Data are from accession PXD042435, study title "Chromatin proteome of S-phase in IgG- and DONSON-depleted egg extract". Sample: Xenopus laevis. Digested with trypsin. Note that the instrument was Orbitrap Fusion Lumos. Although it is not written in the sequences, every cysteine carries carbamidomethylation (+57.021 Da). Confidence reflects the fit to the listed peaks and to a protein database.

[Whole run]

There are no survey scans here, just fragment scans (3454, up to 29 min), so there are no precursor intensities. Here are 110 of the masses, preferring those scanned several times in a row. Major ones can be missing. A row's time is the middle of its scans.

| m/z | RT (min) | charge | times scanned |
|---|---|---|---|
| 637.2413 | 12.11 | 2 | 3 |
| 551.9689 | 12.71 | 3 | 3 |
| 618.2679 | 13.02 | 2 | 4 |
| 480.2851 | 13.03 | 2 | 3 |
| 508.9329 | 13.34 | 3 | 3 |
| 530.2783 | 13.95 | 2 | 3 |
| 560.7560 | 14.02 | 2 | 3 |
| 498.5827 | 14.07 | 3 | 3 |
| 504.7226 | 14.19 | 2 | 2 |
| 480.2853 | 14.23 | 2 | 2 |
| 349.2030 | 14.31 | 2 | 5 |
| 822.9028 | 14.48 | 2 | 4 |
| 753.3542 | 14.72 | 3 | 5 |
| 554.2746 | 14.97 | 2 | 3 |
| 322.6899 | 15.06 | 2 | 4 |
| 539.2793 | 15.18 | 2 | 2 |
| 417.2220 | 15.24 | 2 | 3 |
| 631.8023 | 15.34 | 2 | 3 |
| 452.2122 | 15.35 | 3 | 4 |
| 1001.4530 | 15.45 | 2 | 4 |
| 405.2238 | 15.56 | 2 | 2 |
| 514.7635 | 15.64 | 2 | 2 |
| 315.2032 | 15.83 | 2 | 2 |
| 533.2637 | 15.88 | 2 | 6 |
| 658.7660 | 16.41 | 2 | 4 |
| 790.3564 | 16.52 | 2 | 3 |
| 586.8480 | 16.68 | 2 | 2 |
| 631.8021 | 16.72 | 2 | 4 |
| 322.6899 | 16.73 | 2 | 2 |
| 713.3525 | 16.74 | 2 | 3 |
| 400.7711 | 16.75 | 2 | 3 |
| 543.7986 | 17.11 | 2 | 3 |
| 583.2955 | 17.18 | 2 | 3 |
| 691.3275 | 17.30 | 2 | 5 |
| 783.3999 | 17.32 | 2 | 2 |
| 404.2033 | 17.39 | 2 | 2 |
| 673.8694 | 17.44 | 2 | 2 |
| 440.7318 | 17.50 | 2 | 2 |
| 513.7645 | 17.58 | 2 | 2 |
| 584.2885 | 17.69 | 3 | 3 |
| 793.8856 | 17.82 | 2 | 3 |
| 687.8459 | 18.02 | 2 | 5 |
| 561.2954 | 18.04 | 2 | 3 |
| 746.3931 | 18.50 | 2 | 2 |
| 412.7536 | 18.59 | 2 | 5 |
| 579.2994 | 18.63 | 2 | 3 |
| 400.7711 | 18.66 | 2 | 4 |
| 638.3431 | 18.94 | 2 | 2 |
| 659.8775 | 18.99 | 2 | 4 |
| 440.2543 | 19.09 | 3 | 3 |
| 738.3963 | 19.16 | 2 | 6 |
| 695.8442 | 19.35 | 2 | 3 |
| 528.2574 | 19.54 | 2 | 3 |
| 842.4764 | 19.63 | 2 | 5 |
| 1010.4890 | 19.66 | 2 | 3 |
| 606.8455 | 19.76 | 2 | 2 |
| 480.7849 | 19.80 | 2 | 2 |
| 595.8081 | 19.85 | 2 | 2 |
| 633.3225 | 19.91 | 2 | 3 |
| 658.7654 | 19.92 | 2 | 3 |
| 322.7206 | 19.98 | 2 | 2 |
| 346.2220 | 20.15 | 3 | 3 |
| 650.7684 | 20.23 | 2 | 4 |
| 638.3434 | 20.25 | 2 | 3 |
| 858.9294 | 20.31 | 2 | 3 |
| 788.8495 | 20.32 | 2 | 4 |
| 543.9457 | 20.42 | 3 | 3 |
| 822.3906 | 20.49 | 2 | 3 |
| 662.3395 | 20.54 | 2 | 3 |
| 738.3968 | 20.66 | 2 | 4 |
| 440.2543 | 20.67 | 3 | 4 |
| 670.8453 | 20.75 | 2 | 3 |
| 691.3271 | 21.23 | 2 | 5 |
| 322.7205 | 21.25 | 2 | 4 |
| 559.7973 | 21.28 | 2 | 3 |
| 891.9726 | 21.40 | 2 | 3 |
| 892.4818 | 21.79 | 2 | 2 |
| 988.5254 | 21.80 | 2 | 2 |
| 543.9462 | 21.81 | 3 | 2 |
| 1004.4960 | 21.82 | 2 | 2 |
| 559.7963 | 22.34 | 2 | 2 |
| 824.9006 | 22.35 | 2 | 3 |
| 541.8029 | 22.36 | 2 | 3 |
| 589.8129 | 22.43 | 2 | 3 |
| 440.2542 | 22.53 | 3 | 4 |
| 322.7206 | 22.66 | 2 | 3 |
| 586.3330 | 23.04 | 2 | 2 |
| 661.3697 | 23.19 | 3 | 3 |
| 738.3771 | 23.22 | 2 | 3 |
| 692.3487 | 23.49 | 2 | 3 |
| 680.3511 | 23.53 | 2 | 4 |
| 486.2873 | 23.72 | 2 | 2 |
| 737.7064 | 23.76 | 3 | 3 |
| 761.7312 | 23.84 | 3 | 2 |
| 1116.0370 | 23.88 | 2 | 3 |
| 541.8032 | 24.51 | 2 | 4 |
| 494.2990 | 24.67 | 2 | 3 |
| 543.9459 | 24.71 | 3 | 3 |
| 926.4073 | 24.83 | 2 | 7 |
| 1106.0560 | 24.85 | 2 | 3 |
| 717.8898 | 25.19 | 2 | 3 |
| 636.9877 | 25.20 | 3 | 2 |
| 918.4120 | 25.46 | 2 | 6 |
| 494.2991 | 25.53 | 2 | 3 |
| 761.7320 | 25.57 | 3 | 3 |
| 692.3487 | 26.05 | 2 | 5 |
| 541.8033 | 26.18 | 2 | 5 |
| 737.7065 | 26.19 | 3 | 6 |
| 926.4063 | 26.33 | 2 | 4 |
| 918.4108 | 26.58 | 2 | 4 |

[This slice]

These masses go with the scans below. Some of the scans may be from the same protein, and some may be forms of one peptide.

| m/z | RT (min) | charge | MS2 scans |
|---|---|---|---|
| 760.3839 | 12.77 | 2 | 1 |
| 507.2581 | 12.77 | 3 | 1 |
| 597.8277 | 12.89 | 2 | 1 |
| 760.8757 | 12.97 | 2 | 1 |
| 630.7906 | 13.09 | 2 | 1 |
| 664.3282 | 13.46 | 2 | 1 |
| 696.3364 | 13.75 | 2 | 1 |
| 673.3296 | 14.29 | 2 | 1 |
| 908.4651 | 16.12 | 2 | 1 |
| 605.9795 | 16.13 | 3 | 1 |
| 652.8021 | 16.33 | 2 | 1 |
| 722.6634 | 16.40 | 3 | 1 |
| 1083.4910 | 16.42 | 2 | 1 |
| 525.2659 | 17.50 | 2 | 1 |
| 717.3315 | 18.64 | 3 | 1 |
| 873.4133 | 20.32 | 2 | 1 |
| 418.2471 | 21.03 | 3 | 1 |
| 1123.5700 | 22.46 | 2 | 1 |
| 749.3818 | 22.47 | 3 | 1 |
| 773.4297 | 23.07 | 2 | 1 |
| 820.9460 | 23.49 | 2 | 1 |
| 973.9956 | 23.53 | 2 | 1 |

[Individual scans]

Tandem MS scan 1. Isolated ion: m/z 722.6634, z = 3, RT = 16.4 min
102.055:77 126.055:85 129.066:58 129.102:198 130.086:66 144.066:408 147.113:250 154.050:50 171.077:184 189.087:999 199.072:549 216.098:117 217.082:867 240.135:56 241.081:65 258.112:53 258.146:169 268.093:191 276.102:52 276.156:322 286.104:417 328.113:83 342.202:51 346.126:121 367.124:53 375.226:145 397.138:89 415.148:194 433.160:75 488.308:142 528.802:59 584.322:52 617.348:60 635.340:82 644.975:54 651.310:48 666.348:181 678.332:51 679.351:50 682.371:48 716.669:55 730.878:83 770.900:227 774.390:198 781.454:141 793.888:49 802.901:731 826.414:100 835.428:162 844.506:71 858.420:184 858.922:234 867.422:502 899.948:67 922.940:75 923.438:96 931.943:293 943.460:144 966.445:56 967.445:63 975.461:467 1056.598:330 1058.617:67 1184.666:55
Proposed sequence: DTSEEGSEM[Oxidation]QPDKVELVEK
ID confidence: 0.99
Source protein: Regulator of chromosome condensation isoform X1 (rcc1.S, A0A8J0UI60)
Annotation: 102.055 (imm E) | 129.102 (y1-H2O) | 130.086 (y1-NH3) | 147.113 (y1) | 189.087 (a2) | 199.072 (b2-H2O) | 217.082 (b2) | 258.146 (y2-H2O) | 276.102 (int(M[Oxidation]Q)) | 276.156 (y2) | 286.104 (b3-H2O) | 328.113 (int(SEE-H2O)) | 342.202 (int(VEL)) | 346.126 (int(SEE)) | 375.226 (y3) | 415.148 (b4-H2O) | 433.160 (b4) | 488.308 (y4) | 528.802 (y9^2+) | 584.322 (y10-NH3^2+) | 617.348 (y5) | 666.348 (y11^2+) | 716.669 (prec-H2O^3+) | 730.878 (y12^2+) | 770.900 (y14-CH4SO^2+) | 774.390 (y13^2+) | 793.888 (y14-H2O^2+) | 802.901 (y14^2+) | 844.506 (y7) | 858.420 (y15-H2O^2+) | 858.922 (y15-H2O^2+ M+1) | 867.422 (y15^2+) | 899.948 (y16-CH4SO^2+) | 922.940 (y16-H2O^2+) | 923.438 (y16-NH3^2+) | 931.943 (y16^2+) | 943.460 (y17-CH4SO^2+) | 966.445 (y17-H2O^2+) | 975.461 (y17^2+) | 1056.598 (y9) | 1184.666 (y10)

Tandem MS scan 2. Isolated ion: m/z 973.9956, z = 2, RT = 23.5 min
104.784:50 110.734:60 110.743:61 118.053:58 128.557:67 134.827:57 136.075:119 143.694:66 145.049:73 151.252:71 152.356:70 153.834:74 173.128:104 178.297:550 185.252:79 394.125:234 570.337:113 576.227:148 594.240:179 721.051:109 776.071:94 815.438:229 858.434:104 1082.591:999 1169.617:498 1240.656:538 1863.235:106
Proposed sequence: SIYDDIASPGLGSTPLNAR
ID confidence: 0.90
Source protein: Nucleoporin NUP53 (XELAEV_18047247mg, A0A974BUH9)
Annotation: 136.075 (imm Y) | 173.128 (a2) | 394.125 (int(YDD)) | 570.337 (y5) | 576.227 (b5-H2O) | 594.240 (b5) | 815.438 (y8) | 1082.591 (y11) | 1169.617 (y12) | 1240.656 (y13)

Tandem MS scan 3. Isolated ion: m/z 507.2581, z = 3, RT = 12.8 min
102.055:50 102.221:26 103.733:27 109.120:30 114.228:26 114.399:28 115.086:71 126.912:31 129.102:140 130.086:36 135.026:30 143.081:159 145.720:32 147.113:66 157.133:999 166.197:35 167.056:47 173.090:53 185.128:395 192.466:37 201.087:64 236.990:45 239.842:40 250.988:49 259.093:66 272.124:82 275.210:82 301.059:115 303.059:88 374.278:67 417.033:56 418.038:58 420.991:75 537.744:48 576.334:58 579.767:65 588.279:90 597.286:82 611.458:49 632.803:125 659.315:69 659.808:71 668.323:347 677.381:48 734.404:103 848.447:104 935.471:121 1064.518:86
Proposed sequence: AIAAEESNGTSDVKK
ID confidence: 0.99
Source protein: Regulator of chromosome condensation isoform X1 (rcc1.S, A0A8J0UI60)
Annotation: 102.055 (imm E) | 115.086 (int(AA-CO)) | 129.102 (y1-H2O) | 130.086 (y1-NH3) | 143.081 (int(AA)) | 147.113 (y1) | 157.133 (a2) | 173.090 (int(AE-CO)) | 185.128 (b2) | 201.087 (int(AE)) | 259.093 (int(EE)) | 272.124 (int(AAE)) | 275.210 (y2) | 374.278 (y3) | 576.334 (y5) | 588.279 (y11-H2O^2+) | 597.286 (y11^2+) | 632.803 (y12^2+) | 659.315 (y13-H2O^2+) | 659.808 (y13-NH3^2+) | 668.323 (y13^2+) | 677.381 (y6) | 734.404 (y7) | 848.447 (y8) | 935.471 (y9) | 1064.518 (y10)

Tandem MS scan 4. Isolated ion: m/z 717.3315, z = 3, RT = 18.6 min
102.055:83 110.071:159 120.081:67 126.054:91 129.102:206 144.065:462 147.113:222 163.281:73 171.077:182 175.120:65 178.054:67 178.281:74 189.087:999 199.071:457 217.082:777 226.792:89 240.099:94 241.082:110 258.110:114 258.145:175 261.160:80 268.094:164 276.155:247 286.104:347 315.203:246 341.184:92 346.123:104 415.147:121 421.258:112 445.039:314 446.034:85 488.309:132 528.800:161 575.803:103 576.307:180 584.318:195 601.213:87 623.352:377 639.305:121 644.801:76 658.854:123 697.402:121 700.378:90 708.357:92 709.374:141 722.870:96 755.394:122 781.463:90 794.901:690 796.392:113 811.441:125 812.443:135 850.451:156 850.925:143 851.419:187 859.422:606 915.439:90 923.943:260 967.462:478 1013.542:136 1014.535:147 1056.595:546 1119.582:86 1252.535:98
Against scan 1, the neutral mass is about 16.00 Da lighter. Shared peaks include scan 1's b2, y1, y2, y4, y9 and y9^2+. Shifted by that mass, divided by the ion's charge: that scan's y12^2+ to 722.870, y14^2+ to 794.901, y15^2+ to 859.422, y16^2+ to 923.943, y17^2+ to 967.462.
Proposed sequence: DTSEEGSEMQPDKVELVEK
ID confidence: 0.99
Source protein: Regulator of chromosome condensation isoform X1 (rcc1.S, A0A8J0UI60)
Annotation: 102.055 (imm E) | 129.102 (y1-H2O) | 147.113 (y1) | 189.087 (a2) | 199.071 (b2-H2O) | 217.082 (b2) | 258.145 (y2-H2O) | 276.155 (y2) | 286.104 (b3-H2O) | 341.184 (int(PDK)) | 346.123 (int(SEE)) | 415.147 (b4-H2O) | 488.309 (y4) | 528.800 (y9^2+) | 584.318 (y10-NH3^2+) | 601.213 (b6-H2O) | 722.870 (y12^2+) | 794.901 (y14^2+) | 859.422 (y15^2+) | 923.943 (y16^2+) | 967.462 (y17^2+) | 1056.595 (y9)

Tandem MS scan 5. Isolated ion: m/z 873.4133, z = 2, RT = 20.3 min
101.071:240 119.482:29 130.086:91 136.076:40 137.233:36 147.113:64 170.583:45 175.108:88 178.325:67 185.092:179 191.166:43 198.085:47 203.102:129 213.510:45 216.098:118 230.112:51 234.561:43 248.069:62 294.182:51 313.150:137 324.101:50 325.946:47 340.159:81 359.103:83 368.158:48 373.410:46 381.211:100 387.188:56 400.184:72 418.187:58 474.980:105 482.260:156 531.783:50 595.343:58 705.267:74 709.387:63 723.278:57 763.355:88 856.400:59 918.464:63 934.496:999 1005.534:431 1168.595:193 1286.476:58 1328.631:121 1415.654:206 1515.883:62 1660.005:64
Proposed sequence: TTQSCYAPQNLTSFK
ID confidence: 0.99
Source protein: Regulator of chromosome condensation isoform X1 (rcc1.S, A0A8J0UI60)
Annotation: 101.071 (imm Q) | 130.086 (y1-NH3) | 136.076 (imm Y) | 147.113 (y1) | 175.108 (a2) | 185.092 (b2-H2O) | 198.085 (int(QS-H2O)) | 203.102 (b2) | 216.098 (int(QS)) | 230.112 (int(TQ)) | 248.069 (int(SC)) | 294.182 (y2) | 313.150 (b3-H2O) | 324.101 (int(CY)) | 340.159 (int(PQN)) | 381.211 (y3) | 400.184 (b4-H2O) | 418.187 (b4) | 482.260 (y4) | 595.343 (y5) | 709.387 (y6) | 723.278 (b6-H2O) | 763.355 (y13-H2O^2+) | 934.496 (y8) | 1005.534 (y9) | 1168.595 (y10) | 1328.631 (y11) | 1415.654 (y12)

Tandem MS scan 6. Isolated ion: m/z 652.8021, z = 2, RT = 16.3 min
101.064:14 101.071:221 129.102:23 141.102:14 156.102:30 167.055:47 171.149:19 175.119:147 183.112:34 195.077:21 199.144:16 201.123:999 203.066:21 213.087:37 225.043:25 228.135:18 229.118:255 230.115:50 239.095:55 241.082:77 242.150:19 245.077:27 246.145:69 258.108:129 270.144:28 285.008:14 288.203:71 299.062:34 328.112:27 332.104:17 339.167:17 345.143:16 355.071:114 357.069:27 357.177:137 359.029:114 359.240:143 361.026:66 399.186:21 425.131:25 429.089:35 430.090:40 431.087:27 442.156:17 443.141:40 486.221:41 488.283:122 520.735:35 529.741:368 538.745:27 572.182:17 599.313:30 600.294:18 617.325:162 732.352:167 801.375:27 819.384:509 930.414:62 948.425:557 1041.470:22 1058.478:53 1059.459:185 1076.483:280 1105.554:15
Proposed sequence: DIQESDEEALR
ID confidence: 0.99
Source protein: PCI domain-containing protein (psmd11.L, A0A974BWF1)
Annotation: 101.071 (imm Q) | 175.119 (y1) | 201.123 (a2) | 203.066 (int(SD)) | 229.118 (b2) | 230.115 (int(QE-CO)) | 242.150 (int(IQ)) | 245.077 (int(DE)) | 258.108 (int(QE)) | 288.203 (y2) | 339.167 (b3-H2O) | 345.143 (int(QES)) | 357.177 (b3) | 359.240 (y3) | 486.221 (b4) | 488.283 (y4) | 529.741 (y9-H2O^2+) | 538.745 (y9^2+) | 599.313 (y5-H2O) | 600.294 (y5-NH3) | 617.325 (y5) | 732.352 (y6) | 801.375 (y7-H2O) | 819.384 (y7) | 930.414 (y8-H2O) | 948.425 (y8) | 1058.478 (y9-H2O) | 1059.459 (y9-NH3) | 1076.483 (y9)

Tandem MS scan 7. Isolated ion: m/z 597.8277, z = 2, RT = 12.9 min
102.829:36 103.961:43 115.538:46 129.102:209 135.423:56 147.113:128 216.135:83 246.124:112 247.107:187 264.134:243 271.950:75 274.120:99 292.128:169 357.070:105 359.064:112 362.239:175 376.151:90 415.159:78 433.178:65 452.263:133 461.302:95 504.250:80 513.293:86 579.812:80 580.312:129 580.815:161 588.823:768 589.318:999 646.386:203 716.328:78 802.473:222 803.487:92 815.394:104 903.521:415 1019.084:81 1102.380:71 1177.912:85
Proposed sequence: QYTGVNAVSKK
ID confidence: 0.99
Source protein: Actin-related protein 3-B (actr3-b, A0A1L8EV45)
Annotation: 129.102 (y1-H2O) | 147.113 (y1) | 216.135 (int(SK)) | 264.134 (a2) | 274.120 (b2-H2O) | 292.128 (b2) | 362.239 (y3) | 376.151 (b3-NH3) | 433.178 (b4-NH3) | 452.263 (y9^2+) | 461.302 (y4) | 588.823 (prec-H2O^2+) | 589.318 (prec-NH3^2+) | 646.386 (y6) | 716.328 (b7-H2O) | 802.473 (y8) | 815.394 (b8-H2O) | 903.521 (y9)

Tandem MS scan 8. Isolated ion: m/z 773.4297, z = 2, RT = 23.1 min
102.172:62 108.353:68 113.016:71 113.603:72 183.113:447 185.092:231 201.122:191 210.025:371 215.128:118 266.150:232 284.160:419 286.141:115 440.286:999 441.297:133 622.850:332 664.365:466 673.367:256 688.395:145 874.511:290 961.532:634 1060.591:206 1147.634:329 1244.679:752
Proposed sequence: VTTPSVSSVFTPPVK
ID confidence: 0.99
Source protein: Nucleoporin NUP53 (XELAEV_18047247mg, A0A974BUH9)
Annotation: 183.113 (b2-H2O) | 185.092 (int(PS)) | 201.122 (b2) | 284.160 (b3-H2O) | 286.141 (int(TPS)) | 440.286 (y4) | 622.850 (y12^2+) | 664.365 (y13-H2O^2+) | 673.367 (y13^2+) | 688.395 (y6) | 874.511 (y8) | 961.532 (y9) | 1060.591 (y10) | 1147.634 (y11) | 1244.679 (y12)

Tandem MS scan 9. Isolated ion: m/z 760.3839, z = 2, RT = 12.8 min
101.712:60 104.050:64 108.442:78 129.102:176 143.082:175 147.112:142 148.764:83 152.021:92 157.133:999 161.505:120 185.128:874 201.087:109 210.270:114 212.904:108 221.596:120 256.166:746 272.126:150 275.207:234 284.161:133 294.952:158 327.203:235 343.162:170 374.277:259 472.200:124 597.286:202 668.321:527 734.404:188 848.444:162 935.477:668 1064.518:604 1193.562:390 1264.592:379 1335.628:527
Same neutral mass as scan 3, at another charge and at about the same time. Shared peaks include that scan's y2, y3, y7, y8, y9, y10, y11^2+ and y13^2+.
Proposed sequence: AIAAEESNGTSDVKK
ID confidence: 0.99
Source protein: Regulator of chromosome condensation isoform X1 (rcc1.S, A0A8J0UI60)
Annotation: 129.102 (y1-H2O) | 143.082 (int(AA)) | 147.112 (y1) | 157.133 (a2) | 185.128 (b2) | 201.087 (int(AE)) | 256.166 (b3) | 275.207 (y2) | 327.203 (b4) | 374.277 (y3) | 597.286 (y11^2+) | 668.321 (y13^2+) | 734.404 (y7) | 848.444 (y8) | 935.477 (y9) | 1064.518 (y10) | 1193.562 (y11) | 1264.592 (y12) | 1335.628 (y13)

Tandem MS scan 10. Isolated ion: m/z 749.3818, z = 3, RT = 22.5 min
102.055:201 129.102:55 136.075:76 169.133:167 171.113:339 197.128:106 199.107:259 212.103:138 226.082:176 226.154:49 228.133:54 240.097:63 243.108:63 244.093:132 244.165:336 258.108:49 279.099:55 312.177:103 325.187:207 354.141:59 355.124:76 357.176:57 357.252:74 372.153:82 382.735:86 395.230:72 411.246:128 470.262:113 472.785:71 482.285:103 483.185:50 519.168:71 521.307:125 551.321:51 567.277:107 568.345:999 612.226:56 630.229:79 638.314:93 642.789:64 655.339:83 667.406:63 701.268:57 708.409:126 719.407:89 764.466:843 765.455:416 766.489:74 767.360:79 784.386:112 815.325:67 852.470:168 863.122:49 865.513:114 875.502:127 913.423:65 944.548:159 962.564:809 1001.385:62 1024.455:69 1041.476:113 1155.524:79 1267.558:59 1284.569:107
Proposed sequence: LGLGENAEEQNEPTPVPNLPK
ID confidence: 0.99
Source protein: Regulator of chromosome condensation isoform X1 (rcc1.S, A0A8J0UI60)
Annotation: 102.055 (imm E) | 129.102 (y1-H2O) | 169.133 (int(PV-CO)) | 171.113 (b2) | 197.128 (int(PV)) | 199.107 (int(PT)) | 212.103 (int(PN)) | 226.082 (int(EN-H2O)) | 226.154 (y2-H2O) | 228.133 (int(NL)) | 240.097 (int(EQ-H2O)) | 243.108 (int(QN)) | 244.093 (int(EN)) | 244.165 (y2) | 258.108 (int(EQ)) | 325.187 (int(PNL)) | 354.141 (int(EQN-H2O)) | 357.176 (int(GLGE)) | 357.252 (y3) | 372.153 (int(EQN)) | 382.735 (y7^2+) | 395.230 (int(PTPV)) | 470.262 (b5) | 472.785 (y9-H2O^2+) | 521.307 (int(PVPNL)) | 551.321 (y5-NH3) | 567.277 (b6-NH3) | 568.345 (y5) | 638.314 (b7-NH3) | 655.339 (b7) | 667.406 (y6) | 764.466 (y7) | 767.360 (b8-NH3) | 784.386 (b8) | 865.513 (y8) | 913.423 (b9) | 944.548 (y9-H2O) | 962.564 (y9) | 1024.455 (b10-NH3) | 1041.476 (b10) | 1155.524 (b11) | 1284.569 (b12)

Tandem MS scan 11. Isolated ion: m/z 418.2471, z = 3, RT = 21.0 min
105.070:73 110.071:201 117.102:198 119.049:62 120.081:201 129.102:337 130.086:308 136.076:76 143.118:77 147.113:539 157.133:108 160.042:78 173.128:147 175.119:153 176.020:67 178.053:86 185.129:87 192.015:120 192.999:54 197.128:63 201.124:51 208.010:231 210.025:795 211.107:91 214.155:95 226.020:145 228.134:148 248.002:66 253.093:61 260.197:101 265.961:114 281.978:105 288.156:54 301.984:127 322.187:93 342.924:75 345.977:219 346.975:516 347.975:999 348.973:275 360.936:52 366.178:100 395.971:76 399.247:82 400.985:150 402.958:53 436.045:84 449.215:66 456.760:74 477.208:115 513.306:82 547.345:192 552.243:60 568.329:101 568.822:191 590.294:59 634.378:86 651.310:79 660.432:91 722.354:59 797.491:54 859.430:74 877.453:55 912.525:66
Proposed sequence: VQIDHISSLIK
ID confidence: 0.99
Source protein: PCI domain-containing protein (psmd11.L, A0A974BWF1)
Annotation: 110.071 (imm H) | 129.102 (y1-H2O) | 130.086 (y1-NH3) | 147.113 (y1) | 211.107 (b2-NH3) | 228.134 (b2) | 260.197 (y2) | 288.156 (int(ISS)) | 366.178 (int(IDH)) | 399.247 (y7^2+) | 456.760 (y8^2+) | 513.306 (y9^2+) | 547.345 (y5) | 568.329 (y10-H2O^2+) | 568.822 (y10-NH3^2+) | 660.432 (y6) | 797.491 (y7)

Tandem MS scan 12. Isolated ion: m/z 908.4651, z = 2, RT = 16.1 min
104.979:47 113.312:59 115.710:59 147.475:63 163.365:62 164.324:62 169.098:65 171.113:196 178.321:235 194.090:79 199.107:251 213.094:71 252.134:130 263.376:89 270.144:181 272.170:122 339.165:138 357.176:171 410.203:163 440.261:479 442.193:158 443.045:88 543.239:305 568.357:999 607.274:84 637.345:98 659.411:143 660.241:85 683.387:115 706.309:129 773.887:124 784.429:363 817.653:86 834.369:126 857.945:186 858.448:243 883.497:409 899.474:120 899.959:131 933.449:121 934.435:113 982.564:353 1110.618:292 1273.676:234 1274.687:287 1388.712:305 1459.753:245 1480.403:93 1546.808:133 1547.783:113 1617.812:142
Proposed sequence: TPASADYQVVTDKPAPR
ID confidence: 0.99
Source protein: Nucleoporin NUP53 (XELAEV_18047247mg, A0A974BUH9)
Annotation: 169.098 (int(PA)) | 171.113 (a2) | 199.107 (b2) | 252.134 (b3-H2O) | 270.144 (b3) | 272.170 (y2) | 339.165 (b4-H2O) | 357.176 (b4) | 410.203 (b5-H2O) | 440.261 (y4) | 442.193 (int(PASAD)) | 543.239 (b6) | 568.357 (y5) | 637.345 (y11^2+) | 683.387 (y6) | 706.309 (b7) | 773.887 (y14^2+) | 784.429 (y7) | 834.369 (b8) | 857.945 (y16^2+) | 858.448 (y16^2+ M+1) | 883.497 (y8) | 899.474 (prec-H2O^2+) | 899.959 (prec-NH3^2+) | 982.564 (y9) | 1110.618 (y10) | 1273.676 (y11) | 1274.687 (y11 M+1) | 1388.712 (y12) | 1459.753 (y13) | 1546.808 (y14) | 1617.812 (y15)

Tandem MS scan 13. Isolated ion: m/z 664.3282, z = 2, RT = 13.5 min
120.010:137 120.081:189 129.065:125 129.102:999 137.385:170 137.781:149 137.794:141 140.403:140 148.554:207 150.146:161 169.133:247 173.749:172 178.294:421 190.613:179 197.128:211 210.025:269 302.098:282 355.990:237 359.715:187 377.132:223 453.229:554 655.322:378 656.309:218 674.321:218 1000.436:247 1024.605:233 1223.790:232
Proposed sequence: KLSKDGDMFMR
ID confidence: 0.35
Source protein: MAX gene-associated protein (mga.L, A0A1L8FAD9), if the peptide is right
Annotation: 120.081 (imm F) | 453.229 (y3) | 655.322 (prec-H2O^2+)

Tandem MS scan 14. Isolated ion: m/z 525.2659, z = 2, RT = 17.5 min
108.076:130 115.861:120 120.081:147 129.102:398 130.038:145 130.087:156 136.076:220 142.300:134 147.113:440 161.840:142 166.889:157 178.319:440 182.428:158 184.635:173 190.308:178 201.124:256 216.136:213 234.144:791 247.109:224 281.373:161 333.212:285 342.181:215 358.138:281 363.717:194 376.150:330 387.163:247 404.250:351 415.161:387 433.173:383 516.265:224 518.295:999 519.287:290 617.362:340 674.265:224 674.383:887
Proposed sequence: [Gln->pyro-Glu]-QYTGVNAVSK
ID confidence: 0.99
Source protein: Actin-related protein 3-B (actr3-b, A0A1L8EV45)
Annotation: 129.102 (y1-H2O) | 130.087 (y1-NH3) | 136.076 (imm Y) | 147.113 (y1) | 216.136 (y2-H2O) | 234.144 (y2) | 247.109 (a2) | 333.212 (y3) | 358.138 (b3-H2O) | 376.150 (b3) | 404.250 (y4) | 415.161 (b4-H2O) | 433.173 (b4) | 516.265 (prec-H2O^2+) | 518.295 (y5) | 617.362 (y6) | 674.383 (y7)

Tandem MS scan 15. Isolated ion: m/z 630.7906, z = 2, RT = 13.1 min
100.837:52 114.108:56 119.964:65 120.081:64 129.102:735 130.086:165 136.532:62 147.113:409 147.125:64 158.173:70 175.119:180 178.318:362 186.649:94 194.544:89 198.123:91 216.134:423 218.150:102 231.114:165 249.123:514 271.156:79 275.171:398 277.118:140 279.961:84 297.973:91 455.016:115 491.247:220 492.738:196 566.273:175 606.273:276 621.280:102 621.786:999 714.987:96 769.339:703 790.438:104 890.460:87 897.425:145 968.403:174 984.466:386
Proposed sequence: EFSKYDTDGAK
ID confidence: 0.99
Source protein: Actin-related protein 3-B (actr3-b, A0A1L8EV45) (or a close relative)
Annotation: 120.081 (imm F) | 129.102 (y1-H2O) | 130.086 (y1-NH3) | 147.113 (y1) | 198.123 (int(SK-H2O)) | 216.134 (int(SK)) | 218.150 (y2) | 249.123 (a2) | 275.171 (y3) | 277.118 (b2) | 491.247 (y5) | 492.738 (y9^2+) | 566.273 (y10^2+) | 606.273 (y6) | 621.786 (prec-H2O^2+) | 769.339 (y7) | 897.425 (y8) | 968.403 (b8-H2O) | 984.466 (y9)

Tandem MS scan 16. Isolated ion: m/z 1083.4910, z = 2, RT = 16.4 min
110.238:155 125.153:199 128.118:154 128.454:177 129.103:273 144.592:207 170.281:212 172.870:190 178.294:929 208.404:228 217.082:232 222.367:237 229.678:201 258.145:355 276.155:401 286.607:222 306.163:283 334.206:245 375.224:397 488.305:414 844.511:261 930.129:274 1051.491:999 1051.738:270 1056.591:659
Same neutral mass as scan 1, at another charge and at about the same time. Shared peaks include scan 1's b2, y2, y3, y4, y7 and y9.
Proposed sequence: DTSEEGSEM[Oxidation]QPDKVELVEK
ID confidence: 0.90
Source protein: Regulator of chromosome condensation isoform X1 (rcc1.S, A0A8J0UI60)
Annotation: 129.103 (y1-H2O) | 217.082 (b2) | 258.145 (y2-H2O) | 276.155 (y2) | 375.224 (y3) | 488.305 (y4) | 844.511 (y7) | 1051.491 (prec-CH4SO^2+) | 1056.591 (y9)

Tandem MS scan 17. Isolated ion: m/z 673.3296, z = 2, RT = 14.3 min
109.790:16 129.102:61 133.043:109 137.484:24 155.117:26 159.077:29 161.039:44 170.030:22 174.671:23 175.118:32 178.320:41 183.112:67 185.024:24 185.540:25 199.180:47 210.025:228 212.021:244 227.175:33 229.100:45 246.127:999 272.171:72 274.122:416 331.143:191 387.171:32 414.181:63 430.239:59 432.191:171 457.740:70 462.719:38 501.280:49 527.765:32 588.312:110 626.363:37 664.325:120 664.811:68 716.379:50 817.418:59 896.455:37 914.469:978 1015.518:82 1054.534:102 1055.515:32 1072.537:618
Proposed sequence: CIGTPTQSAGTPR
ID confidence: 0.99
Source protein: Nucleoporin NUP53 (XELAEV_18047247mg, A0A974BUH9)
Annotation: 133.043 (a1) | 159.077 (int(GT)) | 175.118 (y1) | 246.127 (a2) | 272.171 (y2) | 274.122 (b2) | 331.143 (b3) | 414.181 (b4-H2O) | 430.239 (y4) | 432.191 (b4) | 457.740 (y9^2+) | 501.280 (y5) | 527.765 (y11-H2O^2+) | 588.312 (y6) | 664.325 (prec-H2O^2+) | 664.811 (prec-NH3^2+) | 716.379 (y7) | 817.418 (y8) | 896.455 (y9-H2O) | 914.469 (y9) | 1015.518 (y10) | 1054.534 (y11-H2O) | 1055.515 (y11-NH3) | 1072.537 (y11)

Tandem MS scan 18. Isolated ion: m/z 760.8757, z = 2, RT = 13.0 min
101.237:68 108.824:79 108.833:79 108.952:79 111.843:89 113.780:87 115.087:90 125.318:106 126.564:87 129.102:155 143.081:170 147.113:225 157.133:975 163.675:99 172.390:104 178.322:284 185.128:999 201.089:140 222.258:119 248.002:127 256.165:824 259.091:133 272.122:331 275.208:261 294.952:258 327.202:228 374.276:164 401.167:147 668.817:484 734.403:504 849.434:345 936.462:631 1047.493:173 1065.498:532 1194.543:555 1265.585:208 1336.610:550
Compared with scan 9, this peptide measures about 0.98 Da heavier. Shared peaks include that scan's b2, b3, b4, y1, y2, y3 and y7. Moved by the same mass: that scan's y8 to 849.434, y9 to 936.462, y10 to 1065.498, y11 to 1194.543, y12 to 1265.585.
Proposed sequence: AIAAEESN[Deamidated]GTSDVKK
ID confidence: 0.99
Source protein: Regulator of chromosome condensation isoform X1 (rcc1.S, A0A8J0UI60)
Annotation: 115.087 (int(AA-CO)) | 129.102 (y1-H2O) | 143.081 (int(AA)) | 147.113 (y1) | 157.133 (a2) | 185.128 (b2) | 256.165 (b3) | 259.091 (int(EE)) | 272.122 (int(AAE)) | 275.208 (y2) | 327.202 (b4) | 374.276 (y3) | 401.167 (int(AAEE)) | 668.817 (y13^2+) | 734.403 (y7) | 849.434 (y8) | 936.462 (y9) | 1047.493 (y10-H2O) | 1065.498 (y10) | 1194.543 (y11) | 1265.585 (y12) | 1336.610 (y13)

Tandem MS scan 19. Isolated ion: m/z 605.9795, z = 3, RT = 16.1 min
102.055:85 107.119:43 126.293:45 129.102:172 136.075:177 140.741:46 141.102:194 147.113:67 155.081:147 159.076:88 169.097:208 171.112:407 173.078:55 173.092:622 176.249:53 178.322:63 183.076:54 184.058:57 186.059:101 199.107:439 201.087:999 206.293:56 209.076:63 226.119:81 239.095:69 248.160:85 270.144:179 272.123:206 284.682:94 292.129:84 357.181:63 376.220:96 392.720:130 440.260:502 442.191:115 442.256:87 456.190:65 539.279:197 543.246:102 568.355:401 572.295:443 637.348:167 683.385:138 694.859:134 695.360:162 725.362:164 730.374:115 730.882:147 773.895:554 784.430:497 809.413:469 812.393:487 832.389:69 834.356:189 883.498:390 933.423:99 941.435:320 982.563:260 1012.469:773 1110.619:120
The same neutral mass as scan 12, at another charge and at about the same time. Recurring here: that scan's y5, y6, y7, y8, y9, y10, y11^2+ and y14^2+.
Proposed sequence: TPASADYQVVTDKPAPR
ID confidence: 0.99
Source protein: Nucleoporin NUP53 (XELAEV_18047247mg, A0A974BUH9)
Annotation: 136.075 (imm Y) | 141.102 (int(PA-CO)) | 159.076 (int(AS)) | 169.097 (int(PA)) | 171.112 (a2) | 199.107 (b2) | 270.144 (b3) | 284.682 (y5^2+) | 292.129 (int(YQ)) | 357.181 (b4) | 392.720 (y7^2+) | 440.260 (y4) | 442.191 (int(PASAD)) | 442.256 (y8^2+) | 543.246 (b6) | 568.355 (y5) | 572.295 (y16^3+) | 637.348 (y11^2+) | 683.385 (y6) | 694.859 (y12^2+) | 695.360 (y12^2+ M+1) | 730.374 (y13^2+) | 730.882 (y13^2+ M+1) | 773.895 (y14^2+) | 784.430 (y7) | 809.413 (y15^2+) | 812.393 (b16-H2O^2+) | 834.356 (b8) | 883.498 (y8) | 933.423 (b9) | 982.563 (y9) | 1110.619 (y10)
Likely interfering peptide: AEAESWYQTK [z=2] - 147.113 (y1) | 201.087 (b2) | 248.160 (y2) | 272.123 (b3) | 376.220 (y3) | 539.279 (y4) | 725.362 (y5) | 941.435 (y7) | 1012.469 (y8)

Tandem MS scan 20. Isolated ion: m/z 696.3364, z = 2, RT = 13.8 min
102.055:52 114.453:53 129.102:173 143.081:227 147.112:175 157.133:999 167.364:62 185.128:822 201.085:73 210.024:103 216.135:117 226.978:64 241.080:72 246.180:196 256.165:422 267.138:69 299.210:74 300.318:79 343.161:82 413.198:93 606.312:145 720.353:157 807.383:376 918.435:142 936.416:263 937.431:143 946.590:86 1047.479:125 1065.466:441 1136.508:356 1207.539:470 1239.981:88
Compared with scan 3, the neutral mass is about 128.09 Da lighter. Shared peaks include that scan's b2 and y1. Shifted by that mass: that scan's y3 to 246.180 (y2 here), y7 to 606.312 (y6 here), y8 to 720.353 (y7 here), y9 to 807.383 (y8 here), y10 to 936.416 (y9 here).
Proposed sequence: AIAAEESNGTSDVK
ID confidence: 0.99
Source protein: Regulator of chromosome condensation isoform X1 (rcc1.S, A0A8J0UI60)
Annotation: 102.055 (imm E) | 129.102 (y1-H2O) | 143.081 (int(AA)) | 147.112 (y1) | 157.133 (a2) | 185.128 (b2) | 201.085 (int(AE)) | 246.180 (y2) | 256.165 (b3) | 606.312 (y6) | 720.353 (y7) | 807.383 (y8) | 936.416 (y9) | 1065.466 (y10) | 1136.508 (y11) | 1207.539 (y12)

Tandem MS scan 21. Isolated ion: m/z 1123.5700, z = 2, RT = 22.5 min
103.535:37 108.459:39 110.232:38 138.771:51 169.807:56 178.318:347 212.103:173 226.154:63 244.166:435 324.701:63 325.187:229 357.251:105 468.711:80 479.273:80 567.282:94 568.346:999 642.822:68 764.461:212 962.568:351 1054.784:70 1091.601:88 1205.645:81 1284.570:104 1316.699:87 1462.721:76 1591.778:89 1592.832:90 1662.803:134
The same neutral mass as scan 10, at another charge and at about the same time. The peaks in common include that scan's b12, y2, y3, y5, y7 and y9.
Proposed sequence: LGLGENAEEQNEPTPVPNLPK
ID confidence: 0.90
Source protein: Regulator of chromosome condensation isoform X1 (rcc1.S, A0A8J0UI60)
Annotation: 212.103 (int(PN)) | 226.154 (y2-H2O) | 244.166 (y2) | 325.187 (int(PNL)) | 357.251 (y3) | 567.282 (b6-NH3) | 568.346 (y5) | 764.461 (y7) | 962.568 (y9) | 1091.601 (y10) | 1205.645 (y11) | 1284.570 (b12) | 1316.699 (y12-NH3) | 1591.778 (y14) | 1662.803 (y15)

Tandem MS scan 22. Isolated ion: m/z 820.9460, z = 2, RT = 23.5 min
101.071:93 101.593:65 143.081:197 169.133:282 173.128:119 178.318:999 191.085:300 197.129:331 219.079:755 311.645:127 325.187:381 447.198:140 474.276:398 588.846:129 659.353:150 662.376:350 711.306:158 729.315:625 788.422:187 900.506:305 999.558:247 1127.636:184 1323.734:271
Proposed sequence: SMVPVQVQINAPVMK
ID confidence: 0.99
Source protein: Regulator of chromosome condensation isoform X1 (rcc1.S, A0A8J0UI60)
Annotation: 101.071 (imm Q) | 169.133 (int(VP-CO)) | 191.085 (a2) | 197.129 (int(VP)) | 219.079 (b2) | 325.187 (int(PVQ)) | 474.276 (y4) | 659.353 (y6) | 662.376 (y12^2+) | 900.506 (y8) | 999.558 (y9) | 1127.636 (y10) | 1323.734 (y12)

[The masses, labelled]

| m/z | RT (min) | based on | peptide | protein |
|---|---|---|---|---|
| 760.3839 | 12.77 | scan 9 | AIAAEESNGTSDVKK | rcc1.S |
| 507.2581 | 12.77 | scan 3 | AIAAEESNGTSDVKK | rcc1.S |
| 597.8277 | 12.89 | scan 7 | QYTGVNAVSKK | actr3-b |
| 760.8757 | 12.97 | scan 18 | AIAAEESN[Deamidated]GTSDVKK | rcc1.S |
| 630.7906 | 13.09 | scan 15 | EFSKYDTDGAK | actr3-b (or a close relative) |
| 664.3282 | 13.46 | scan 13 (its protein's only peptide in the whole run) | KLSKDGDMFMR (only a guess) | mga.L, if the peptide is right (rests on one peptide) |
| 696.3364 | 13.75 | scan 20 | AIAAEESNGTSDVK | rcc1.S |
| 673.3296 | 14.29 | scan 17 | CIGTPTQSAGTPR | Nucleoporin NUP53 (A0A974BUH9) |
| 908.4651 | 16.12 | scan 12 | TPASADYQVVTDKPAPR | Nucleoporin NUP53 (A0A974BUH9) |
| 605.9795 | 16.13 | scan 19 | TPASADYQVVTDKPAPR | Nucleoporin NUP53 (A0A974BUH9) |
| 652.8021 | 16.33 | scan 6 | DIQESDEEALR | psmd11.L |
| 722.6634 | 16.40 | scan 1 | DTSEEGSEM[Oxidation]QPDKVELVEK | rcc1.S |
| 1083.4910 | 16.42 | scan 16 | DTSEEGSEM[Oxidation]QPDKVELVEK | rcc1.S |
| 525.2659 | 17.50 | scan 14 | [Gln->pyro-Glu]-QYTGVNAVSK | actr3-b |
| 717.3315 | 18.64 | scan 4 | DTSEEGSEMQPDKVELVEK | rcc1.S |
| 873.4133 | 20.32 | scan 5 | TTQSCYAPQNLTSFK | rcc1.S |
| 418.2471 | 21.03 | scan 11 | VQIDHISSLIK | psmd11.L |
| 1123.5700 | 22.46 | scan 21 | LGLGENAEEQNEPTPVPNLPK | rcc1.S |
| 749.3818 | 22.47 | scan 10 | LGLGENAEEQNEPTPVPNLPK | rcc1.S |
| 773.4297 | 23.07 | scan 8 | VTTPSVSSVFTPPVK | Nucleoporin NUP53 (A0A974BUH9) |
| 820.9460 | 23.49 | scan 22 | SMVPVQVQINAPVMK | rcc1.S |
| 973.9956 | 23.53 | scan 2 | SIYDDIASPGLGSTPLNAR | Nucleoporin NUP53 (A0A974BUH9) |

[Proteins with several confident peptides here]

- Scans 1, 3, 4, 5, 9, 10, 16, 18, 20, 21 and 22: 6 peptides of Regulator of chromosome condensation isoform X1 (rcc1.S, A0A8J0UI60). These scans cover residues 26-40, 120-138, 180-194, 293-307 and 343-363 of its 436 residues.
- Scans 2, 8, 12, 17 and 19: 4 peptides of Nucleoporin NUP53 (XELAEV_18047247mg, A0A974BUH9). These scans cover residues 86-104, 259-286 and 299-315 of its 331 residues.
- Scans 6 and 11: 2 peptides of PCI domain-containing protein (psmd11.L, A0A974BWF1). These scans cover residues 34-44 and 345-355 of its 422 residues.
- Scans 7, 14 and 15: 3 peptides of Actin-related protein 3-B (actr3-b, A0A1L8EV45). These scans cover residues 241-251 and 255-265 of its 418 residues. 1 of the peptides could also come from a close relative.